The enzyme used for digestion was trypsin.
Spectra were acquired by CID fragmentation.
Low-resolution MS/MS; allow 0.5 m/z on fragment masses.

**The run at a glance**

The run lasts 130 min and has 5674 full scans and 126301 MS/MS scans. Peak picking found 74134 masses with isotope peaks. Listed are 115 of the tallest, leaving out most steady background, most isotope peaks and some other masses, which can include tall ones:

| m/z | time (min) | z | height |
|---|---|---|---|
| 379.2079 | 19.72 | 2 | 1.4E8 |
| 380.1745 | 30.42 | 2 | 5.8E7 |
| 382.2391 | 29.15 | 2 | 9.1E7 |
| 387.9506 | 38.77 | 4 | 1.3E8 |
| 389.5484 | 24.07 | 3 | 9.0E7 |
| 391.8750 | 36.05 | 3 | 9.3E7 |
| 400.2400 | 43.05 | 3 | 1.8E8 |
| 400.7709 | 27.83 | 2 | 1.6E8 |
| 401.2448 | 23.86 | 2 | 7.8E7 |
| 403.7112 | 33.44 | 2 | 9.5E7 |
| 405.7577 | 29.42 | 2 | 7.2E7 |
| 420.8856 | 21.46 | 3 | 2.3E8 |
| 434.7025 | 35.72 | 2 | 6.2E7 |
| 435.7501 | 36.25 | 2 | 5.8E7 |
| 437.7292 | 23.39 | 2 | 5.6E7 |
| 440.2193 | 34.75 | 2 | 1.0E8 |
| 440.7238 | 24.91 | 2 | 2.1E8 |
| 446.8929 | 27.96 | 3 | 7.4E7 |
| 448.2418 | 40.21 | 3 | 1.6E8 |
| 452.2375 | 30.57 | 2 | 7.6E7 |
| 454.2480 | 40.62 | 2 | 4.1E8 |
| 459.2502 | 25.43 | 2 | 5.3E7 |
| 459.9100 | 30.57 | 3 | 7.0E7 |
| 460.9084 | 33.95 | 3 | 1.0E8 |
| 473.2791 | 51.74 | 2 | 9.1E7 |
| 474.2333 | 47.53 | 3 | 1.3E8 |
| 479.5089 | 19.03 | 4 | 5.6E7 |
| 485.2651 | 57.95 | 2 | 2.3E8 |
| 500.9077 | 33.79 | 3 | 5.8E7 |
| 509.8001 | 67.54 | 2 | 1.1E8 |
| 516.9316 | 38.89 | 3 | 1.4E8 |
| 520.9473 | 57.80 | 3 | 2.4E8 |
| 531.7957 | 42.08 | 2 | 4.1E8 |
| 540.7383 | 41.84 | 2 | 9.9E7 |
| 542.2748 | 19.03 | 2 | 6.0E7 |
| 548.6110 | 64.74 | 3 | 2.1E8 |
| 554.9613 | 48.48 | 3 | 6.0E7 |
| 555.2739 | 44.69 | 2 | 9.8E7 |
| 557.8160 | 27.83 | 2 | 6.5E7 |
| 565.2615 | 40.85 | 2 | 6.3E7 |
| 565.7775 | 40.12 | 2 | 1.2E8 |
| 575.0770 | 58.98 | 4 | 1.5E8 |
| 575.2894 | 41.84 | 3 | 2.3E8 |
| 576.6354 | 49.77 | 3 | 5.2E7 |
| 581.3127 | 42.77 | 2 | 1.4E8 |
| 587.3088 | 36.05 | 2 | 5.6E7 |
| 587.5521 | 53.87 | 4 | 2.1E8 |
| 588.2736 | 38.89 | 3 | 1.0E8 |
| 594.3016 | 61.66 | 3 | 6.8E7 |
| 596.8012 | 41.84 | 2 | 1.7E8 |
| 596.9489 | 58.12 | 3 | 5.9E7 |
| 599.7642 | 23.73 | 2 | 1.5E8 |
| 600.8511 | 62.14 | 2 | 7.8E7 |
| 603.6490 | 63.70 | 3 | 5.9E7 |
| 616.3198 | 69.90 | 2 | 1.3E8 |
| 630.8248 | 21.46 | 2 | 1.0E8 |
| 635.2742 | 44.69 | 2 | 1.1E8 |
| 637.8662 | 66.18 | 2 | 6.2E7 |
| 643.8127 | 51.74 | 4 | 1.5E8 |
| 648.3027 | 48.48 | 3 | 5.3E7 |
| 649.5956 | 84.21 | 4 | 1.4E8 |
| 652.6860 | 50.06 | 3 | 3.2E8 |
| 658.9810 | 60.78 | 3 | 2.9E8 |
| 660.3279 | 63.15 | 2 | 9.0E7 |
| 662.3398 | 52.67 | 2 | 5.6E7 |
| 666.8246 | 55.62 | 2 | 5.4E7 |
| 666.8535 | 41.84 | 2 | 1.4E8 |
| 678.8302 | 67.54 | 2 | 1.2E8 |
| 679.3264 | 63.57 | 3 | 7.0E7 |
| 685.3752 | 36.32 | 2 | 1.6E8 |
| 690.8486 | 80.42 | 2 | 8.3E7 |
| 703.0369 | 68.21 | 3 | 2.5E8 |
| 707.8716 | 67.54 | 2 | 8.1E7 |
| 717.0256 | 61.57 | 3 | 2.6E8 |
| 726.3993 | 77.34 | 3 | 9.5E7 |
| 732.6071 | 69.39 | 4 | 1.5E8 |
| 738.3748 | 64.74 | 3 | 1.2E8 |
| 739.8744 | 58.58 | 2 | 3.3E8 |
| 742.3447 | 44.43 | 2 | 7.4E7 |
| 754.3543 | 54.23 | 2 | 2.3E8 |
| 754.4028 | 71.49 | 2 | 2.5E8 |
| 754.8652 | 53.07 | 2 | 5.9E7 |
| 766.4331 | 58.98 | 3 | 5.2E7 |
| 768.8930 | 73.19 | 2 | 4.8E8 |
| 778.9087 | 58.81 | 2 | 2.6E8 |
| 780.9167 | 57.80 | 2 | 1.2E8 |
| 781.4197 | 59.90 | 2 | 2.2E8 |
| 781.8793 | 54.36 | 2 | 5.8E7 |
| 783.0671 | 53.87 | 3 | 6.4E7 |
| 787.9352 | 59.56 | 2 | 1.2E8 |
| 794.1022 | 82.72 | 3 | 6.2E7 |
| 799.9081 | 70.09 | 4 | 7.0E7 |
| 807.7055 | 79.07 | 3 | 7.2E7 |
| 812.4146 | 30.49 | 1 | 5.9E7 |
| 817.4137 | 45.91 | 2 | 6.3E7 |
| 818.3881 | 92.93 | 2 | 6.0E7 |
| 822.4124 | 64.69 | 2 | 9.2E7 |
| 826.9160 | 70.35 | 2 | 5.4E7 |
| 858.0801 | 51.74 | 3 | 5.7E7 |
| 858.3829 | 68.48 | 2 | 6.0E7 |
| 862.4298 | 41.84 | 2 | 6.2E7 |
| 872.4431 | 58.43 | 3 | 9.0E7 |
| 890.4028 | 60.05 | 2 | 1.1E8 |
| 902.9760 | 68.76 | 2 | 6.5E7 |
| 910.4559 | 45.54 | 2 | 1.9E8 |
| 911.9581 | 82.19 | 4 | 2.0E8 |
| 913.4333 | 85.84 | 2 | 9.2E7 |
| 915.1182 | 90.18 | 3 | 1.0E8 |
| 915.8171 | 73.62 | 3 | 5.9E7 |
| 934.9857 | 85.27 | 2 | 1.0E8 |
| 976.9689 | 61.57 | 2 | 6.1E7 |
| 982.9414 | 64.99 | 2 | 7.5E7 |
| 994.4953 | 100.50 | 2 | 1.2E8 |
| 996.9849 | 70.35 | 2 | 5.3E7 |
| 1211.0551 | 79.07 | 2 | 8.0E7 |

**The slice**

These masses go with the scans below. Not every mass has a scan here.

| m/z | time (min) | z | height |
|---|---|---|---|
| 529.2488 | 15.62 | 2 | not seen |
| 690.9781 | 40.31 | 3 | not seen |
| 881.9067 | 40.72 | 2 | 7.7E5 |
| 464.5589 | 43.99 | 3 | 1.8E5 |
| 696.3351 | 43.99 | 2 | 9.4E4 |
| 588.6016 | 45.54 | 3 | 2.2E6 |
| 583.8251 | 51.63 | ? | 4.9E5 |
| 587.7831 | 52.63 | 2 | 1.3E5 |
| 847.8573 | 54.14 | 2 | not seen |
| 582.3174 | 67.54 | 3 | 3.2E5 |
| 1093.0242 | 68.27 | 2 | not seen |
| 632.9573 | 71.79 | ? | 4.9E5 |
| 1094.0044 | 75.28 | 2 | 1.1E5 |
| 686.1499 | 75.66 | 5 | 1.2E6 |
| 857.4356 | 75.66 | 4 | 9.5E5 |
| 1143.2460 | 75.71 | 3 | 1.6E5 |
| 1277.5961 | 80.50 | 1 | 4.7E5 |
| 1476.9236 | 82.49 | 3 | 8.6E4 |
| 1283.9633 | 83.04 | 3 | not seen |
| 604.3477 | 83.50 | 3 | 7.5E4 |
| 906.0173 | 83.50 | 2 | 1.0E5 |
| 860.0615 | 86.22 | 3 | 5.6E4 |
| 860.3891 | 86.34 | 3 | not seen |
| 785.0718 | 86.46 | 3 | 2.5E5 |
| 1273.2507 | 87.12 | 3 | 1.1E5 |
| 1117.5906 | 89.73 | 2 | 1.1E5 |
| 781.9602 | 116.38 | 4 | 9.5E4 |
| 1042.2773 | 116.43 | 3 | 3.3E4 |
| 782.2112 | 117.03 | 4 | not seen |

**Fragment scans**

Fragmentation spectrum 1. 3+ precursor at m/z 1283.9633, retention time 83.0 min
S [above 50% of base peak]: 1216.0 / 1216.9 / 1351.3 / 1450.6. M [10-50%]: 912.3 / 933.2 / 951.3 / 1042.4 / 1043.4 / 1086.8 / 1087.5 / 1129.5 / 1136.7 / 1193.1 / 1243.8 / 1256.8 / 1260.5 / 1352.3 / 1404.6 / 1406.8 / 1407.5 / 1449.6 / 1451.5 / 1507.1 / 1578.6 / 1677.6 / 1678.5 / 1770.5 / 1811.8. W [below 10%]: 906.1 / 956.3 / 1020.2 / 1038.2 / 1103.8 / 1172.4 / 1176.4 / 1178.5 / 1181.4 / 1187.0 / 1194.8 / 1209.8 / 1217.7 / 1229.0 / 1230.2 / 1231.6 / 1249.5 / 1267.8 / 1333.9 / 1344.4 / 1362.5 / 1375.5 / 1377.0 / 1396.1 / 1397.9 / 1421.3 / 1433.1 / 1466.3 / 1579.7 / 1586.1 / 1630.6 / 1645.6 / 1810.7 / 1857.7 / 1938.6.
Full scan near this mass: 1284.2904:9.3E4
Peptide call: FSGETSASALSPTSAAIVGGFTPSPSEAISPWTPSPTEK 90%
Identified fragments: 1450.6 is y29^2, 1129.5 is y10, 1042.4 is y9, 1136.7 is y22^2, 1406.8 is y28^2, 1677.6 is b18, 1087.5 is y21^2, 1043.4 is y9+i, 1578.6 is b17, 951.3 is b10, 1507.1 is y30^2, 1678.5 is b18+i, 1404.6 is b30^2, 1193.1 is y23^2, 1810.7 is y17, 906.1 is y17^2, 1586.1 is y32^2, 956.3 is y18^2, 1645.6 is b34^2, 1229.0 is y24^2, 1579.7 is b17+i, 1038.2 is b11

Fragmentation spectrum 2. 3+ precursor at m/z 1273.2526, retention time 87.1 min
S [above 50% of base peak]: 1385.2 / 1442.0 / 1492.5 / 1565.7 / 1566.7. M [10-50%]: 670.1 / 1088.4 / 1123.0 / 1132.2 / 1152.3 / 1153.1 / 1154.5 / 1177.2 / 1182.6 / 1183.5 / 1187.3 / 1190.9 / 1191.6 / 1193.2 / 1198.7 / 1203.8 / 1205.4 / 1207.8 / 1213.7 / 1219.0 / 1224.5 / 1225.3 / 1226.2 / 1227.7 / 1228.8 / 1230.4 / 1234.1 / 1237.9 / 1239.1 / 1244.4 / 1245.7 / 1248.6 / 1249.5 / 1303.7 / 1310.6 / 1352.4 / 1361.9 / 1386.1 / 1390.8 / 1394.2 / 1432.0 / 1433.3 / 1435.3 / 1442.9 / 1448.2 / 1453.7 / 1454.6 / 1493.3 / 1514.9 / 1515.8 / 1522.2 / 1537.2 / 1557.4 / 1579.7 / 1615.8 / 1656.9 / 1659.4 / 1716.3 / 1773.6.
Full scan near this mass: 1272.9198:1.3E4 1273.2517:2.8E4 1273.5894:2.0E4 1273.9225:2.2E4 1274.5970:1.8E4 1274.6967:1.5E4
Peptide call: SGQNNSVFTLYELTSGEDTEDEEFHGLDEATLLR isolated at M+1 80%
Identified fragments: 1565.7 is y27^2, 1385.2 is y24^2, 1492.5 is y26^2, 1442.0 is y25^2, 1132.2 is y20^2, 1182.6 is y21^2, 1239.1 is y22^2, 1303.7 is y23^2, 1453.7 is b13, 1088.4 is y19^2, 1454.6 is b13+i, 1435.3 is b26-18^2

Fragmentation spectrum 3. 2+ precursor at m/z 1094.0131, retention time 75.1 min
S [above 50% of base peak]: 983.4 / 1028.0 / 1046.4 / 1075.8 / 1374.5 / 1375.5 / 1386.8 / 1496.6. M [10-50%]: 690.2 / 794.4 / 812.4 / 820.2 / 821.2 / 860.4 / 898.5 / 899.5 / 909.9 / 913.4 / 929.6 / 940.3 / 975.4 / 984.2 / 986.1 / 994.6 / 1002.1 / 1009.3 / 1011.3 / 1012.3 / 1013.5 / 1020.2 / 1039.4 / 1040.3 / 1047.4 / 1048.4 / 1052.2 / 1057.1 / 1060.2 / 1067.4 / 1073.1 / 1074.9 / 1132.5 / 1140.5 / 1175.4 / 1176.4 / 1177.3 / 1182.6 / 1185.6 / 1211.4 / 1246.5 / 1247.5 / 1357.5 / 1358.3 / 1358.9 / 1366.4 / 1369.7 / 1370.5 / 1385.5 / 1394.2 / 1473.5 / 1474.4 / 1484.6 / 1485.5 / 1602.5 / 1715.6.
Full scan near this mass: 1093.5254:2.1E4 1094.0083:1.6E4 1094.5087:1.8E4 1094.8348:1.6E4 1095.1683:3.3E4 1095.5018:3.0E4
Peptide call: N[Deamidated]DLQLQVQAEADGLADAEER isolated at M+1 80%; or NDLQLQVQ[Deamidated]AEADGLADAEER isolated at M+1 5%
Identified fragments for the leading candidate: 1374.5 is y13, 1046.4 is y10, 1375.5 is y13+i, 983.4 is a9, 1496.6 is b14, 1246.5 is y12, 860.4 is y8, 1047.4 is y10+i, 690.2 is y6, 1175.4 is y11, 812.4 is b7, 1140.5 is b10, 1473.5 is y14, 1176.4 is y11+i, 1211.4 is b11, 1247.5 is y12+i, 940.3 is b8, 975.4 is y9

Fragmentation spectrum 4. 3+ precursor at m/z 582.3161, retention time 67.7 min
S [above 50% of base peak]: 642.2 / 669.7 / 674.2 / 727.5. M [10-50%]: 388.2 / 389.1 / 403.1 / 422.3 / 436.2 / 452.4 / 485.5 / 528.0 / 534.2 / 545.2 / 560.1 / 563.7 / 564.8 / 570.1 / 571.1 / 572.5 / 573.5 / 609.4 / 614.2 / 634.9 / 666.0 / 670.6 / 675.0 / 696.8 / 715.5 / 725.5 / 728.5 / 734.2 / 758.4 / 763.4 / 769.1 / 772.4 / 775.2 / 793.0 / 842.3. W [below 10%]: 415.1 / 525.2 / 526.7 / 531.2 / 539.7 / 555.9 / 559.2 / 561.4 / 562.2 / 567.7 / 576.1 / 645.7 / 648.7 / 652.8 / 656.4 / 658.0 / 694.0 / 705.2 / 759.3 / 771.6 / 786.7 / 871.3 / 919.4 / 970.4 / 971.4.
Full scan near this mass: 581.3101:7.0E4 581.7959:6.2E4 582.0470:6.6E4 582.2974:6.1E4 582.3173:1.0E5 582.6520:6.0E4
Peptide call: N[Deamidated]SLVLQWKPPVYSGR 90%
Identified fragments: 388.2 is y7^2, 666.0 is y11^2, 545.2 is y9^2, 534.2 is b9^2, 609.4 is y10^2, 775.2 is y7, 715.5 is y12^2, 452.4 is y8^2, 970.4 is b8, 415.1 is b4, 656.4 is b6

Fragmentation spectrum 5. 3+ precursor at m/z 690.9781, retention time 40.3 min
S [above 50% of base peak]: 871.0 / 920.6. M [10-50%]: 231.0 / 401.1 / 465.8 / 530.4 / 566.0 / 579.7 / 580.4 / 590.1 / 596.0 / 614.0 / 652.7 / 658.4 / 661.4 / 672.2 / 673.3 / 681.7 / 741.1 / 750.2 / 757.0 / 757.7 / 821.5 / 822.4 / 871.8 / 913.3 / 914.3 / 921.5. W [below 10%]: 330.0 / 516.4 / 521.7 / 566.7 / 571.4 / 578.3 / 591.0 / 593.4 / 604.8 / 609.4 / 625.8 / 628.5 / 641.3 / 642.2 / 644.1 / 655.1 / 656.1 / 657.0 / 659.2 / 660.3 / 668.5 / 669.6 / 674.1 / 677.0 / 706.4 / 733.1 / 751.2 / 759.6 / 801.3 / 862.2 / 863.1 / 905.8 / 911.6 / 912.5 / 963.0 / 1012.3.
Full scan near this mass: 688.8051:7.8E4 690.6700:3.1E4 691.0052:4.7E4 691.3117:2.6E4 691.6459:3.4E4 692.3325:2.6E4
Peptide call: RFVFHNEQ[Deamidated]VYC[Carbamidomethyl]PDC[Carbamidomethyl]AK 85%
Identified fragments: 530.4 is b8^2, 579.7 is b9^2, 913.3 is y7, 465.8 is b7^2, 661.4 is b10^2, 590.1 is y5 or y14^3, 914.3 is y7+i, 401.1 is b6^2, 750.2 is y6, 963.0 is b15^2, 751.2 is y6+i

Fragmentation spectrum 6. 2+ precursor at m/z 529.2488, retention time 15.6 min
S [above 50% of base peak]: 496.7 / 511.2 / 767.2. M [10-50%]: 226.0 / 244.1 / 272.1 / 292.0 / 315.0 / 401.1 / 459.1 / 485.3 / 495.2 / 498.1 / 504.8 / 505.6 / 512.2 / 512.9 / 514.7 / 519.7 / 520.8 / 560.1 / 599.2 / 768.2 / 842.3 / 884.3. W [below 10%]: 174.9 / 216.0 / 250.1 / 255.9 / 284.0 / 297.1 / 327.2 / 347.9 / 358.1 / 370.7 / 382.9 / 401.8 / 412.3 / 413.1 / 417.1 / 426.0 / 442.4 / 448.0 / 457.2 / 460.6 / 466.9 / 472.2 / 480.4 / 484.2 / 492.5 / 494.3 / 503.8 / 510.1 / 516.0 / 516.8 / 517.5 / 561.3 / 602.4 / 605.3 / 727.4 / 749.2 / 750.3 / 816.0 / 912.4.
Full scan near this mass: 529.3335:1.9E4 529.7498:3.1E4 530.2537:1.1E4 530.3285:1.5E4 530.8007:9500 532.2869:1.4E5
Peptide call: SQDQTPEPR 99%
Identified fragments: 842.3 is y7, 498.1 is y4, 401.1 is y3, 599.2 is y5, 459.1 is b4, 272.1 is y2, 560.1 is b5, 727.4 is y6, 174.9 is y1, 216.0 is b2

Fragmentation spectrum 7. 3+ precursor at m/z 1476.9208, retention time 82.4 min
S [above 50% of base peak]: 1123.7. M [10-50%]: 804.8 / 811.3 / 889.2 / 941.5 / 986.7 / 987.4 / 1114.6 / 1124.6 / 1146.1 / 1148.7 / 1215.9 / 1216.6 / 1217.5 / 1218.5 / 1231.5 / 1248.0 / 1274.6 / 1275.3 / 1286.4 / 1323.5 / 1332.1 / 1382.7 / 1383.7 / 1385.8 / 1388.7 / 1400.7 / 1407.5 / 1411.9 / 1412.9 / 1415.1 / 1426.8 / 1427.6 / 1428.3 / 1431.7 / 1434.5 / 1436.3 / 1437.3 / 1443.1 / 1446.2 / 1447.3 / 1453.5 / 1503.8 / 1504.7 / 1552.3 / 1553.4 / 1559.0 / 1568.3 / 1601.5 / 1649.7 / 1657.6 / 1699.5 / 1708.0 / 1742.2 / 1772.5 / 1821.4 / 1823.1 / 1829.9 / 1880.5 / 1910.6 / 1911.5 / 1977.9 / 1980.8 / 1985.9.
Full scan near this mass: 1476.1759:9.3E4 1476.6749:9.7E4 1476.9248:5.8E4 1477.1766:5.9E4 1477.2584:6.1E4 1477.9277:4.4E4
Peptide call: LYSEDYDEDYEDDLDSGNWMDSYDSTSNDVHMYLPTK isolated at M+1 65%
Identified fragments: 1274.6 is y22^2, 1286.4 is b21^2, 1332.1 is y23^2, 1503.8 is y26^2, 1388.7 is y24^2, 1649.7 is y28^2, 987.4 is a8 or y17^2, 1446.2 is y25^2, 1568.3 is y27^2, 1985.9 is b33^2

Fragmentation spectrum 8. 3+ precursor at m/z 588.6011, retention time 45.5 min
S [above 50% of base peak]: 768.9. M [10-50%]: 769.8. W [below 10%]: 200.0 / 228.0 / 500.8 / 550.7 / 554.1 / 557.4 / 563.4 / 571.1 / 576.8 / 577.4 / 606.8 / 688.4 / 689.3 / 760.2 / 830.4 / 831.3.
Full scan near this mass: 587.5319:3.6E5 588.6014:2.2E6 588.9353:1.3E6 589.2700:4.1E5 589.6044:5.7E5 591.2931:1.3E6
Peptide call: NIC[Carbamidomethyl]YVITHGDAKDQ[Deamidated]E 35%; or N[Deamidated]IC[Carbamidomethyl]YVITHGDAKDQE 25%
Identified fragments for the leading candidate: 768.9 is y13^2, 688.4 is y6-18, 200.0 is a2, 228.0 is b2, 550.7 is y14^3, 689.3 is y6-18+i

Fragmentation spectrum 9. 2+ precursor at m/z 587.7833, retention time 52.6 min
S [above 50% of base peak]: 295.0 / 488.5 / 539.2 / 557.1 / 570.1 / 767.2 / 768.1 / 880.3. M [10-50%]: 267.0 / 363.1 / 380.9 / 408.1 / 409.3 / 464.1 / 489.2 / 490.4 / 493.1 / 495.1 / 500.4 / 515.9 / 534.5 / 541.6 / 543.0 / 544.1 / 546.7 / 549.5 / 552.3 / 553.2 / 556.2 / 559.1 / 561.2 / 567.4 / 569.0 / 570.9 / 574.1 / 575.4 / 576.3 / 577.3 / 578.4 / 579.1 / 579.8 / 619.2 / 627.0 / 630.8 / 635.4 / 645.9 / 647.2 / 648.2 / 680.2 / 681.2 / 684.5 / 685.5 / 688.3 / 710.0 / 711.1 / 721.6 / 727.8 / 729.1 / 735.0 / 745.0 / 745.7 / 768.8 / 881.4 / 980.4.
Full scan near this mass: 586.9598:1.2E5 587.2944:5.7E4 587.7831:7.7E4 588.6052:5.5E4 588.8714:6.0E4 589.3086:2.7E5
Peptide call: MYLSCLTTSR 99%
Identified fragments: 880.3 is y8, 767.2 is y7, 295.0 is b2, 881.4 is y8+i, 408.1 is b3, 578.4 is precursor-18^2, 577.3 is y5, 267.0 is a2, 680.2 is y6, 464.1 is y4, 495.1 is b4, 681.2 is y6+i, 409.3 is b3+i, 363.1 is y3

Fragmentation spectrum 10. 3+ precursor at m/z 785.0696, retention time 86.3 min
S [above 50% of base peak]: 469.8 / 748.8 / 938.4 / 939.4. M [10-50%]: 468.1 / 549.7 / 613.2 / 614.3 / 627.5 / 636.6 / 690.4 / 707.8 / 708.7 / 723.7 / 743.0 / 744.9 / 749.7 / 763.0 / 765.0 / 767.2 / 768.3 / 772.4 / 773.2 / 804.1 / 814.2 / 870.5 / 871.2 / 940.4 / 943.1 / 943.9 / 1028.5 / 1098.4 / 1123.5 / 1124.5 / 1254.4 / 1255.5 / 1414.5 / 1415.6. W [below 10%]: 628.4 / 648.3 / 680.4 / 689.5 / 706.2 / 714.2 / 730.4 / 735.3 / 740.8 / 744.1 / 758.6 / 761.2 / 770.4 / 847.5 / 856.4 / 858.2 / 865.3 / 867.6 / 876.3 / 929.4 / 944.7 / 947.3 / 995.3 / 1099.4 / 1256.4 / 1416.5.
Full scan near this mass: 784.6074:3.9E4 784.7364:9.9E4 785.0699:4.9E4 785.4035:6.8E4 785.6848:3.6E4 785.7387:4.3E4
Peptide call: AILGLPNSVEEMC[Carbamidomethyl]PDIPVLER isolated at M+1 90%
Identified fragments: 938.4 is y8, 469.8 is y8^2, 939.4 is y8+i, 613.2 is y5, 943.1 is y16^2, 549.7 is y9^2, 707.8 is b13^2, 870.5 is b16^2, 1414.5 is b13, 614.3 is y5+i, 468.1 is b5, 1415.6 is b13+i, 1123.5 is b11, 1098.4 is y9, 1099.4 is y9+i

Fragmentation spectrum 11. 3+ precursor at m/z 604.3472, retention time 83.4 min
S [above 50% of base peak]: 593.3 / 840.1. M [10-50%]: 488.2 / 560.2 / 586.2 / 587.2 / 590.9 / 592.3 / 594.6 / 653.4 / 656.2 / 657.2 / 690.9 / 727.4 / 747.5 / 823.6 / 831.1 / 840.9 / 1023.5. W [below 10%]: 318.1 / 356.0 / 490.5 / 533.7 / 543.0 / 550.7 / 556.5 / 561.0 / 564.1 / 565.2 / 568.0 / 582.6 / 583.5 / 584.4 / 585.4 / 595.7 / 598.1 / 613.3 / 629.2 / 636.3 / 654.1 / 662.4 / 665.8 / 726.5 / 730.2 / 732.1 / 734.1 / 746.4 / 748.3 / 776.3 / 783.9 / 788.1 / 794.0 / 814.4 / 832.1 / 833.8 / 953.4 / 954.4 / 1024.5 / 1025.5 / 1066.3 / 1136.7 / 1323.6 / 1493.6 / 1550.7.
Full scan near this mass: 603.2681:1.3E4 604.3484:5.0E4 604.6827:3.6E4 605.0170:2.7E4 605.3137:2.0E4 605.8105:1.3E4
Peptide call: AITQELPSLLGSIGLGKN 99%
Identified fragments: 840.1 is b17^2, 656.2 is b6, 488.2 is y5, 747.5 is b15^2, 653.4 is b13-18^2, 831.1 is b17-18^2, 657.2 is b6+i, 727.4 is y8-18, 533.7 is b10^2, 662.4 is b13^2, 1066.3 is b10, 814.4 is y16^2, 953.4 is b9, 1493.6 is b15, 543.0 is b5, 1323.6 is b13, 1550.7 is b16, 954.4 is b9+i, 318.1 is y3

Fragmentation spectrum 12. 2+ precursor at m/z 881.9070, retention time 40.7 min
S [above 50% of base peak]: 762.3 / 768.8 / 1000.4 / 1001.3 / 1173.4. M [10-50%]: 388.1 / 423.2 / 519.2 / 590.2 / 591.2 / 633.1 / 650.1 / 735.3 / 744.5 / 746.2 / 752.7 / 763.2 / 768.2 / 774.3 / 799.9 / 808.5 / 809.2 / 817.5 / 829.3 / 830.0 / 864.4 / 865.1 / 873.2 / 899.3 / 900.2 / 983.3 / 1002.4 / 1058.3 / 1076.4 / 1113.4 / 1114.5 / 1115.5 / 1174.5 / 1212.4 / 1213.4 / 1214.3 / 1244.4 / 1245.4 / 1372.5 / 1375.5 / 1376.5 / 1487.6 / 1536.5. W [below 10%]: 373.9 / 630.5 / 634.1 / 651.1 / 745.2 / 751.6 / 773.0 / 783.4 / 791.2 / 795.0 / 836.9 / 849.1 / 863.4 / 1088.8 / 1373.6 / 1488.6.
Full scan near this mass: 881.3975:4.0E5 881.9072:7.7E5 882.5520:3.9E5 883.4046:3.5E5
Peptide call: NIC[Carbamidomethyl]YVITHGDAKDQE 99%
Identified fragments: 1173.4 is b10, 1000.4 is y9, 762.3 is y7, 768.8 is y13^2, 808.5 is b14^2, 1244.4 is b11, 590.2 is y5, 744.5 is b13^2, 1113.4 is y10, 1212.4 is y11, 1174.5 is b10+i, 899.3 is y8, 650.1 is b5, 746.2 is b6-17, 983.3 is b8-18, 1372.5 is b12, 633.1 is b5-17, 763.2 is y7+i, 591.2 is y5+i, 864.4 is b7, 900.2 is y8+i, 1213.4 is y11+i, 1245.4 is b11+i, 1487.6 is b13, 388.1 is b3, 735.3 is a6, 1375.5 is y12, 1058.3 is b9, 519.2 is y4, 1373.6 is b12+i, 1488.6 is b13+i, 651.1 is b5+i, 634.1 is b5-17+i

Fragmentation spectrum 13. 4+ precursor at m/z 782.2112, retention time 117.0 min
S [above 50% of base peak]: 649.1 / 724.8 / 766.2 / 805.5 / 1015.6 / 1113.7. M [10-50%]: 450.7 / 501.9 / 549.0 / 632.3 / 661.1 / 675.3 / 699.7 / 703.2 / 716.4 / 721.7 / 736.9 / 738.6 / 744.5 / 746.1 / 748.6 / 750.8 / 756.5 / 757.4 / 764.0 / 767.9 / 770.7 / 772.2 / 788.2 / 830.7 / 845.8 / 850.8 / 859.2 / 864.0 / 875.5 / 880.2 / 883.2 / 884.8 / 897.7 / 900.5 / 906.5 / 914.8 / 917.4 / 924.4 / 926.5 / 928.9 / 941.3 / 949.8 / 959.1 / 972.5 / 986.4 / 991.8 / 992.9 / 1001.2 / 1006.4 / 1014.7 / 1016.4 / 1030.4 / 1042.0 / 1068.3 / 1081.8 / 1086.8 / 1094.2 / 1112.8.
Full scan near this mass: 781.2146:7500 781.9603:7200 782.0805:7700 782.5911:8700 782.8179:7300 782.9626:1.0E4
Peptide call: LRALDFTQWLMVLKISLPVIGLDELLK isolated at M+1 35%; or LRALDFTQ[Deamidated]WLMVLKISLPVIGLDELLK 20%
Identified fragments for the leading candidate: 649.1 is y12^2, 928.9 is y24^3, 716.4 is b6, 549.0 is y10^2, 875.5 is y16^2 or b23^3, 900.5 is y8, 941.3 is y17^2

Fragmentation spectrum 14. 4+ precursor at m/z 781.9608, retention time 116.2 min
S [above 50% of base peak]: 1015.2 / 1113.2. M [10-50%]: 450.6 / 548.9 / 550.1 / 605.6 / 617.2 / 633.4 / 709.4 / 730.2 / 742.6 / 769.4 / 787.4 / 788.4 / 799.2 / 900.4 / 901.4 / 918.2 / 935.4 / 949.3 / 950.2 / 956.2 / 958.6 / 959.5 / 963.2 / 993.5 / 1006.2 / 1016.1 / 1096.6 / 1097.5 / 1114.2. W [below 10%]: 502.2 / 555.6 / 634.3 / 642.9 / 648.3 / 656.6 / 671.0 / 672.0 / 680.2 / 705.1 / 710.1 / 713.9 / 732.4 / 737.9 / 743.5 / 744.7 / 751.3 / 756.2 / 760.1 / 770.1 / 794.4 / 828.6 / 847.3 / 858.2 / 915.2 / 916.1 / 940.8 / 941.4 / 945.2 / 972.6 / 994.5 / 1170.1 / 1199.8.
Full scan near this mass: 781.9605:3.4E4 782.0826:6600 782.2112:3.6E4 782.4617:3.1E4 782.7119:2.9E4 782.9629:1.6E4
Peptide call: LRALDFTQWLMVLKISLPVIGLDELLK 99%
Identified fragments: 1113.2 is b19^2, 1015.2 is b17^2, 993.5 is b26^3, 548.9 is y10^2, 1096.6 is y10, 709.4 is b18^3, 730.2 is y6, 900.4 is y8, 617.2 is y5, 958.6 is b16^2, 742.6 is b19^3, 787.4 is y7, 1006.2 is b17-18^2, 1097.5 is y10+i, 901.4 is y8+i, 769.4 is y14^2 or y7-18, 918.2 is b24^3, 737.9 is b12^2, 502.2 is y4, 794.4 is b13^2, 915.2 is b15^2

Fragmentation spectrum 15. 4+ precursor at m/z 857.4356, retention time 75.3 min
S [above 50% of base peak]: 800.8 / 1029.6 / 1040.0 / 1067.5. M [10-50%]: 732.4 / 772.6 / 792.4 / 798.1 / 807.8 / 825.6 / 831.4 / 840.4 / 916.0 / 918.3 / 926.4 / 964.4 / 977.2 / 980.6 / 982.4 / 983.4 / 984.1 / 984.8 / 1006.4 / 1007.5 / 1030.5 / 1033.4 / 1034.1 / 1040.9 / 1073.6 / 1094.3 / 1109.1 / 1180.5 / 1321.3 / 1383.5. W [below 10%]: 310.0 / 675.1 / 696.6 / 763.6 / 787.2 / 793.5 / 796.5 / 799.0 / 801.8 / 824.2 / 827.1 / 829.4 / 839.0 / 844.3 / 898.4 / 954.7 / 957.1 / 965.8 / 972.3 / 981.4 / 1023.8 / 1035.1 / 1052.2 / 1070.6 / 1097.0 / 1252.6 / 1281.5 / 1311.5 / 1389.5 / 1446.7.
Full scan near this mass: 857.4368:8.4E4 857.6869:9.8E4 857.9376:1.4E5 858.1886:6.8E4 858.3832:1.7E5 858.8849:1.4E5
Peptide call: NIIHGSDSVESAEKEIHLWFKPEELIDYK 99%
Identified fragments: 1029.6 is y26^3, 1040.0 is b27^3, 1067.5 is y27^3, 1006.4 is y8, 984.1 is y25^3, 926.4 is b24^3, 1007.5 is y8+i, 916.0 is y14^2, 980.6 is y15^2 or b18^2, 1109.1 is y17^2, 1073.6 is b19^2, 840.4 is b22^3, 824.2 is b8, 1446.7 is y24^2, 310.0 is y2, 1252.6 is y20^2, 1281.5 is y10, 796.5 is a8

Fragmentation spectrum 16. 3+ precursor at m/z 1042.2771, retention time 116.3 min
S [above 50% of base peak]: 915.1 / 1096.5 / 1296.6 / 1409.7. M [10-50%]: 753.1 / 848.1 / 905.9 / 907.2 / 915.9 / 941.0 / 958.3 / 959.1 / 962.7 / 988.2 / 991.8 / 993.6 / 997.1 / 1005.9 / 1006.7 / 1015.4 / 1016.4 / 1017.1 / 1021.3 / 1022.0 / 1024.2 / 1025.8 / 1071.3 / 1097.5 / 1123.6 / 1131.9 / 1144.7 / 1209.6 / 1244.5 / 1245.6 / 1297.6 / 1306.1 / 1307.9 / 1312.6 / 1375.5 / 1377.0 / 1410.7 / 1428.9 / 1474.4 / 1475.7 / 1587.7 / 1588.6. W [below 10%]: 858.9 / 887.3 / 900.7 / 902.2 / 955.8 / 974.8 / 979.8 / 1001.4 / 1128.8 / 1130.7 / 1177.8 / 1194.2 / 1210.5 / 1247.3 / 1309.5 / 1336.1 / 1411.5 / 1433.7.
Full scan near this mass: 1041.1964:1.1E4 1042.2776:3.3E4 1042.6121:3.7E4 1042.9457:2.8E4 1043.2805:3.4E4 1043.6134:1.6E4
Same neutral mass as scan 14, at another charge and at about the same time. The peaks in common include that scan's b15^2, b16^2, b17^2 and y10.
Peptide call: LRALDFTQWLMVLKISLPVIGLDELLK 99%
Identified fragments: 1096.5 is y10, 915.1 is b15^2, 1409.7 is y13, 1296.6 is y12, 1015.4 is b17^2, 1297.6 is y12+i, 1097.5 is y10+i, 1005.9 is b17-18^2, 905.9 is b15-18^2, 1244.5 is b10, 958.3 is b16^2, 1588.6 is b13+i, 1312.6 is b23^2, 1209.6 is y11, 1587.7 is b13, 1375.5 is b11, 1245.6 is b10+i, 1410.7 is y13+i, 941.0 is y17^2, 1336.1 is y23^2, 1210.5 is y11+i, 1433.7 is b25^2

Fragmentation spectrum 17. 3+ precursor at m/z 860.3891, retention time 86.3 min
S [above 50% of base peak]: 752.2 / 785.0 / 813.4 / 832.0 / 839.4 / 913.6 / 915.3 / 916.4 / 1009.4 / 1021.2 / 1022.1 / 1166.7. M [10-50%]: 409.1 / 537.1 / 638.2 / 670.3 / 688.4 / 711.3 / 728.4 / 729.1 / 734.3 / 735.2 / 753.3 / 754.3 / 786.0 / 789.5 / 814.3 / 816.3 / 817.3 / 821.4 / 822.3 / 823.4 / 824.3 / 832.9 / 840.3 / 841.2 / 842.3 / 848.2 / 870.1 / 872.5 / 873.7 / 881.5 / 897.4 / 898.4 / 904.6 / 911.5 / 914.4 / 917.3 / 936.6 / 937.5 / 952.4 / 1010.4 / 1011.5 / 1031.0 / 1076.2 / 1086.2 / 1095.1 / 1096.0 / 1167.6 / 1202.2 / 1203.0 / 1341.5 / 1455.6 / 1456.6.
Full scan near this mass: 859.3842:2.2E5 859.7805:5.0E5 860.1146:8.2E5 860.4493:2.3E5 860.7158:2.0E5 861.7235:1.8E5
Peptide call: no confident match

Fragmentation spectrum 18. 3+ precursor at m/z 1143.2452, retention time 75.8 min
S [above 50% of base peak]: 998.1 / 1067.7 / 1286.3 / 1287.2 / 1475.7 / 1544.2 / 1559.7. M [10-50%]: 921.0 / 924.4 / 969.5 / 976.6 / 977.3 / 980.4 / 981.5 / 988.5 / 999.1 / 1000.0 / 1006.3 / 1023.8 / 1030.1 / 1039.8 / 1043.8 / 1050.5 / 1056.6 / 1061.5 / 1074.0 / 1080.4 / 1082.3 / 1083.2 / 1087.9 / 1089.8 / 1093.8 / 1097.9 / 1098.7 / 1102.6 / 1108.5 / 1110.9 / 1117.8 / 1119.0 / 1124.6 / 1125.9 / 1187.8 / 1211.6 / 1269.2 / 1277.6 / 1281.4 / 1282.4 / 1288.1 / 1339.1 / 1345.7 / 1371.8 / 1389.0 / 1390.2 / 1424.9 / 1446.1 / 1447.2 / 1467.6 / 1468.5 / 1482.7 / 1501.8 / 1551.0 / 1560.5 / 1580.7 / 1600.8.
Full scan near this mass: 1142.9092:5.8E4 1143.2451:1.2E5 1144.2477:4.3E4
Peptide call: N[Deamidated]IIHGSDSVESAEKEIHLWFKPEELIDYK 20%; or NIIHGSDSVESAEKEIHLWFKPEELIDYK isolated at M+1 15%
Identified fragments for the leading candidate: 1559.7 is b27^2, 1475.7 is y25^2, 1544.2 is y26^2, 1345.7 is y22^2, 1468.5 is b14, 1211.6 is b21^2 or b12, 1580.7 is y12, 980.4 is y15^2, 1281.4 is y10, 1389.0 is b24^2, 1467.6 is y11, 924.4 is b9 or b17^2, 1006.3 is y8, 1282.4 is y10+i, 1074.0 is b19^2

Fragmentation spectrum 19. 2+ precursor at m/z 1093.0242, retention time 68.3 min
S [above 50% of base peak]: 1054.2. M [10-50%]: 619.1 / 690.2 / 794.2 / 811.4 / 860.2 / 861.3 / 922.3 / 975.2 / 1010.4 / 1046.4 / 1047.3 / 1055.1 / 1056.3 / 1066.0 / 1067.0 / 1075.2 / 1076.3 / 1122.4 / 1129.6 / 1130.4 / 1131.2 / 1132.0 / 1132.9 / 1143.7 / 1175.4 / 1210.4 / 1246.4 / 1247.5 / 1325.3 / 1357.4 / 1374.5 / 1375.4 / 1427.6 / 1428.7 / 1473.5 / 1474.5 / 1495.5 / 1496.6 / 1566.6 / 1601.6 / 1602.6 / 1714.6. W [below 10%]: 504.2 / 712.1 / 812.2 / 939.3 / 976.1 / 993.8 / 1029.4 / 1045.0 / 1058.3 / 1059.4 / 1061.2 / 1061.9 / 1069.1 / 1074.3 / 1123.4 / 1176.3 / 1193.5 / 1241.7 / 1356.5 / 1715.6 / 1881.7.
Peptide call: NDLQLQVQAEADGLADAEER 99%
Identified fragments: 975.2 is y9, 1246.4 is y12, 690.2 is y6, 1046.4 is y10, 1374.5 is y13, 1473.5 is y14, 860.2 is y8, 1175.4 is y11, 1375.4 is y13+i, 1047.3 is y10+i, 619.1 is y5, 1247.5 is y12+i, 1474.5 is y14+i, 1601.6 is y15, 1010.4 is b9, 1602.6 is y15+i, 1566.6 is b15, 1495.5 is b14, 1210.4 is b11, 1714.6 is y16, 794.2 is b7-17, 922.3 is b8-17, 1357.4 is y13-17, 861.3 is y8+i, 1496.6 is b14+i, 811.4 is b7, 1122.4 is b10-17, 504.2 is y4, 1356.5 is y13-18, 939.3 is b8, 1715.6 is y16+i, 1123.4 is b10-17+i, 1881.7 is b18, 712.1 is b6, 1176.3 is y11+i, 976.1 is y9+i, 1193.5 is b11-17, 812.2 is b7+i

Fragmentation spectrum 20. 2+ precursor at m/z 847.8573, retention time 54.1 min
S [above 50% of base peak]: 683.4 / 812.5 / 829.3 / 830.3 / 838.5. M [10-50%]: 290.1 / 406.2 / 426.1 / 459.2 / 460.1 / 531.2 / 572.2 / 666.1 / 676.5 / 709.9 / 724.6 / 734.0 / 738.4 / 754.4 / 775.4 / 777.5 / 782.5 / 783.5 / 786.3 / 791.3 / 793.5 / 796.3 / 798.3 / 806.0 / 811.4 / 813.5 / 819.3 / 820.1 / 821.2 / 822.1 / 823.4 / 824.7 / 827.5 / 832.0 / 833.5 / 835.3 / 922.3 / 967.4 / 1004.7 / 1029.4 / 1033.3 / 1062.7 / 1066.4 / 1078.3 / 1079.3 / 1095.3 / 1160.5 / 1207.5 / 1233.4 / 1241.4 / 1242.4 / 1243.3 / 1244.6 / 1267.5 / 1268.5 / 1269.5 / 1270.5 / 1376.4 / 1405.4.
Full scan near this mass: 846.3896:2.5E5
Peptide call: FAAYFQQ[Deamidated]GDMESN[Deamidated]GK 95%
Identified fragments: 1242.4 is y11, 1095.3 is y10, 1078.3 is y10-17, 1243.3 is y11+i, 666.1 is y6, 1405.4 is y12, 572.2 is a5, 967.4 is y9, 406.2 is y4, 1029.4 is b9, 1079.3 is y10-17+i, 290.1 is b3, 1160.5 is b10, 1376.4 is b12

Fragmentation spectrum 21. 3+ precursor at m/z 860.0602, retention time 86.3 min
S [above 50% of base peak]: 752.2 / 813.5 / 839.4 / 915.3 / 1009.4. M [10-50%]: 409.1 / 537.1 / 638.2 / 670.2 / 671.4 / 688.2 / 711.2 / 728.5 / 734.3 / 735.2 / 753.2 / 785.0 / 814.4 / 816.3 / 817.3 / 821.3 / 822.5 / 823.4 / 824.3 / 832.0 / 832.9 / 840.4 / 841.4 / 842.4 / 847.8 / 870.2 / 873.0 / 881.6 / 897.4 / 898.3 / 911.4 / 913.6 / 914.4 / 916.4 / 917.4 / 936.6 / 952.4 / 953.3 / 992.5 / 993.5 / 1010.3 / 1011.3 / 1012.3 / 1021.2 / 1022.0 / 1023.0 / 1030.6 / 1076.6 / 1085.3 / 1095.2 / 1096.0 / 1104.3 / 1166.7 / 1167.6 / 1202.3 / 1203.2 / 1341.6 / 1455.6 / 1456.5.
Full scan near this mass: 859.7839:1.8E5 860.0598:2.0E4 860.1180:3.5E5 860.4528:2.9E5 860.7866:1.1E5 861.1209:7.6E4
Peptide call: HSSGGGGGGAGGGGGSMGGGGSGFISGRRSR 90%
Identified fragments: 839.4 is b12, 813.5 is y17^2, 785.0 is y16^2, 840.4 is b12+i, 1456.5 is b21, 821.3 is b12-18

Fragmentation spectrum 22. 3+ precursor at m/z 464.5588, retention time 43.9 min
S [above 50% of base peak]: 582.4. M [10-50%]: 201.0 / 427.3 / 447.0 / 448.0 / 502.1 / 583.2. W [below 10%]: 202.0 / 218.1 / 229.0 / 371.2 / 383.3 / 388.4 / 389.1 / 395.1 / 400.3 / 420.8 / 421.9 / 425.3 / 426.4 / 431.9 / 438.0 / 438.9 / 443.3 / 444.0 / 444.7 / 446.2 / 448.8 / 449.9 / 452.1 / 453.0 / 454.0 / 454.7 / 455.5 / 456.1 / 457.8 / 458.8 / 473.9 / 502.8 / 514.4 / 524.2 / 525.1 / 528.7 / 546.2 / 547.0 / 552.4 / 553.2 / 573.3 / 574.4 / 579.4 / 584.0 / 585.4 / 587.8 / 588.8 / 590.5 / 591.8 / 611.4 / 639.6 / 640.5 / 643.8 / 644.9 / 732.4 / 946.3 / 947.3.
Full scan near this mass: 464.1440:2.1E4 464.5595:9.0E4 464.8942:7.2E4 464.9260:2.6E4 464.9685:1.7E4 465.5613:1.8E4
Peptide call: N[Deamidated]IC[Carbamidomethyl]YVITHGDAK 95%
Identified fragments: 582.4 is y10^2, 201.0 is a2 or y2-17, 502.1 is y9^2 or b8^2, 229.0 is b2, 587.8 is b10^2, 389.1 is b3, 420.8 is y8^2, 218.1 is y2

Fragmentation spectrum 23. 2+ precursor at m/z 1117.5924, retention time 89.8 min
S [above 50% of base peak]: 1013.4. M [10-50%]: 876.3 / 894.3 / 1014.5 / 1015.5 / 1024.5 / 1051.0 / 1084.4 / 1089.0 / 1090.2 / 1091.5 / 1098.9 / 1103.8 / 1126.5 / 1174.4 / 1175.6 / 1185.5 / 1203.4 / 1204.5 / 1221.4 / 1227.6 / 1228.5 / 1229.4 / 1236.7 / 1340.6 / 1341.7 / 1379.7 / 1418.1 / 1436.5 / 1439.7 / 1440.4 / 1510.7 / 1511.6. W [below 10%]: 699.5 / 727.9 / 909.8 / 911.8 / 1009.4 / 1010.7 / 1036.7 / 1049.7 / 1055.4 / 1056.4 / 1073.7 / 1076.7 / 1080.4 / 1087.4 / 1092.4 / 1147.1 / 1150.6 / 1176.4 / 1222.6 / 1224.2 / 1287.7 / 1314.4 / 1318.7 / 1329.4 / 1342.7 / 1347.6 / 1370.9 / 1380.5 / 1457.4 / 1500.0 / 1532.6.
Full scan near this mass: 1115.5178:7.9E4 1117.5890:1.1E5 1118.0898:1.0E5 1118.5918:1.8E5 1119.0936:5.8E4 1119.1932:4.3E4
Peptide call: MSFSN[Deamidated]GVAVLTIPDVQISLGGK 80%
Identified fragments: 1013.4 is y10, 1340.6 is y13, 1221.4 is b12, 1203.4 is b12-18, 1014.5 is y10+i, 1341.7 is y13+i, 1227.6 is y12, 1439.7 is y14, 1228.5 is y12+i, 894.3 is b9, 1510.7 is y15, 1126.5 is y11, 1511.6 is y15+i, 876.3 is b9-18, 1222.6 is b12+i, 1080.4 is a11, 1532.6 is b15, 1318.7 is b13

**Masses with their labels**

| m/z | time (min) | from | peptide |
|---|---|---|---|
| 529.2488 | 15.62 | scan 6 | SQDQTPEPR |
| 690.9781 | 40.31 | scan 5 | RFVFHNEQ[Deamidated]VYC[Carbamidomethyl]PDC[Carbamidomethyl]AK |
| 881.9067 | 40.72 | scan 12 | NIC[Carbamidomethyl]YVITHGDAKDQE |
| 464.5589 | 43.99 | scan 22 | N[Deamidated]IC[Carbamidomethyl]YVITHGDAK |
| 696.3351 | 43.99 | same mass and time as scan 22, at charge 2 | N[Deamidated]IC[Carbamidomethyl]YVITHGDAK |
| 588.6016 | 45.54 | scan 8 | NIC[Carbamidomethyl]YVITHGDAKDQ[Deamidated]E (only a guess) |
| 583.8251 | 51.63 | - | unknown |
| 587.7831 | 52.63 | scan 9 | MYLSCLTTSR |
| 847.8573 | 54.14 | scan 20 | FAAYFQQ[Deamidated]GDMESN[Deamidated]GK |
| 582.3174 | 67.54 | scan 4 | N[Deamidated]SLVLQWKPPVYSGR |
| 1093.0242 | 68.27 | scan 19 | NDLQLQVQAEADGLADAEER |
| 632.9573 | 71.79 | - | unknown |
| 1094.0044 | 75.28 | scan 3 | N[Deamidated]DLQLQVQAEADGLADAEER isolated at M+1 (uncertain) |
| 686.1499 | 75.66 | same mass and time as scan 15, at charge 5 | NIIHGSDSVESAEKEIHLWFKPEELIDYK |
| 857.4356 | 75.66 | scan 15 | NIIHGSDSVESAEKEIHLWFKPEELIDYK |
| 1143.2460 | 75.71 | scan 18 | N[Deamidated]IIHGSDSVESAEKEIHLWFKPEELIDYK (only a guess) |
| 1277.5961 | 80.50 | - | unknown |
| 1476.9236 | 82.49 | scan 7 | LYSEDYDEDYEDDLDSGNWMDSYDSTSNDVHMYLPTK isolated at M+1 (uncertain) |
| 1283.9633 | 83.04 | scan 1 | FSGETSASALSPTSAAIVGGFTPSPSEAISPWTPSPTEK |
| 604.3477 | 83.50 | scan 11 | AITQELPSLLGSIGLGKN |
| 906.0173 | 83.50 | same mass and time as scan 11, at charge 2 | AITQELPSLLGSIGLGKN |
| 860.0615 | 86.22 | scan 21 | HSSGGGGGGAGGGGGSMGGGGSGFISGRRSR |
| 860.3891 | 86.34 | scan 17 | unknown |
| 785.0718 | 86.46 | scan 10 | AILGLPNSVEEMC[Carbamidomethyl]PDIPVLER isolated at M+1 |
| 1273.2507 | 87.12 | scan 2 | SGQNNSVFTLYELTSGEDTEDEEFHGLDEATLLR isolated at M+1 (uncertain) |
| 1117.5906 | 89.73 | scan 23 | MSFSN[Deamidated]GVAVLTIPDVQISLGGK (uncertain) |
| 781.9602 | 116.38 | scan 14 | LRALDFTQWLMVLKISLPVIGLDELLK |
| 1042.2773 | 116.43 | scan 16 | LRALDFTQWLMVLKISLPVIGLDELLK |
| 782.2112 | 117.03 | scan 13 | LRALDFTQWLMVLKISLPVIGLDELLK isolated at M+1 (only a guess) |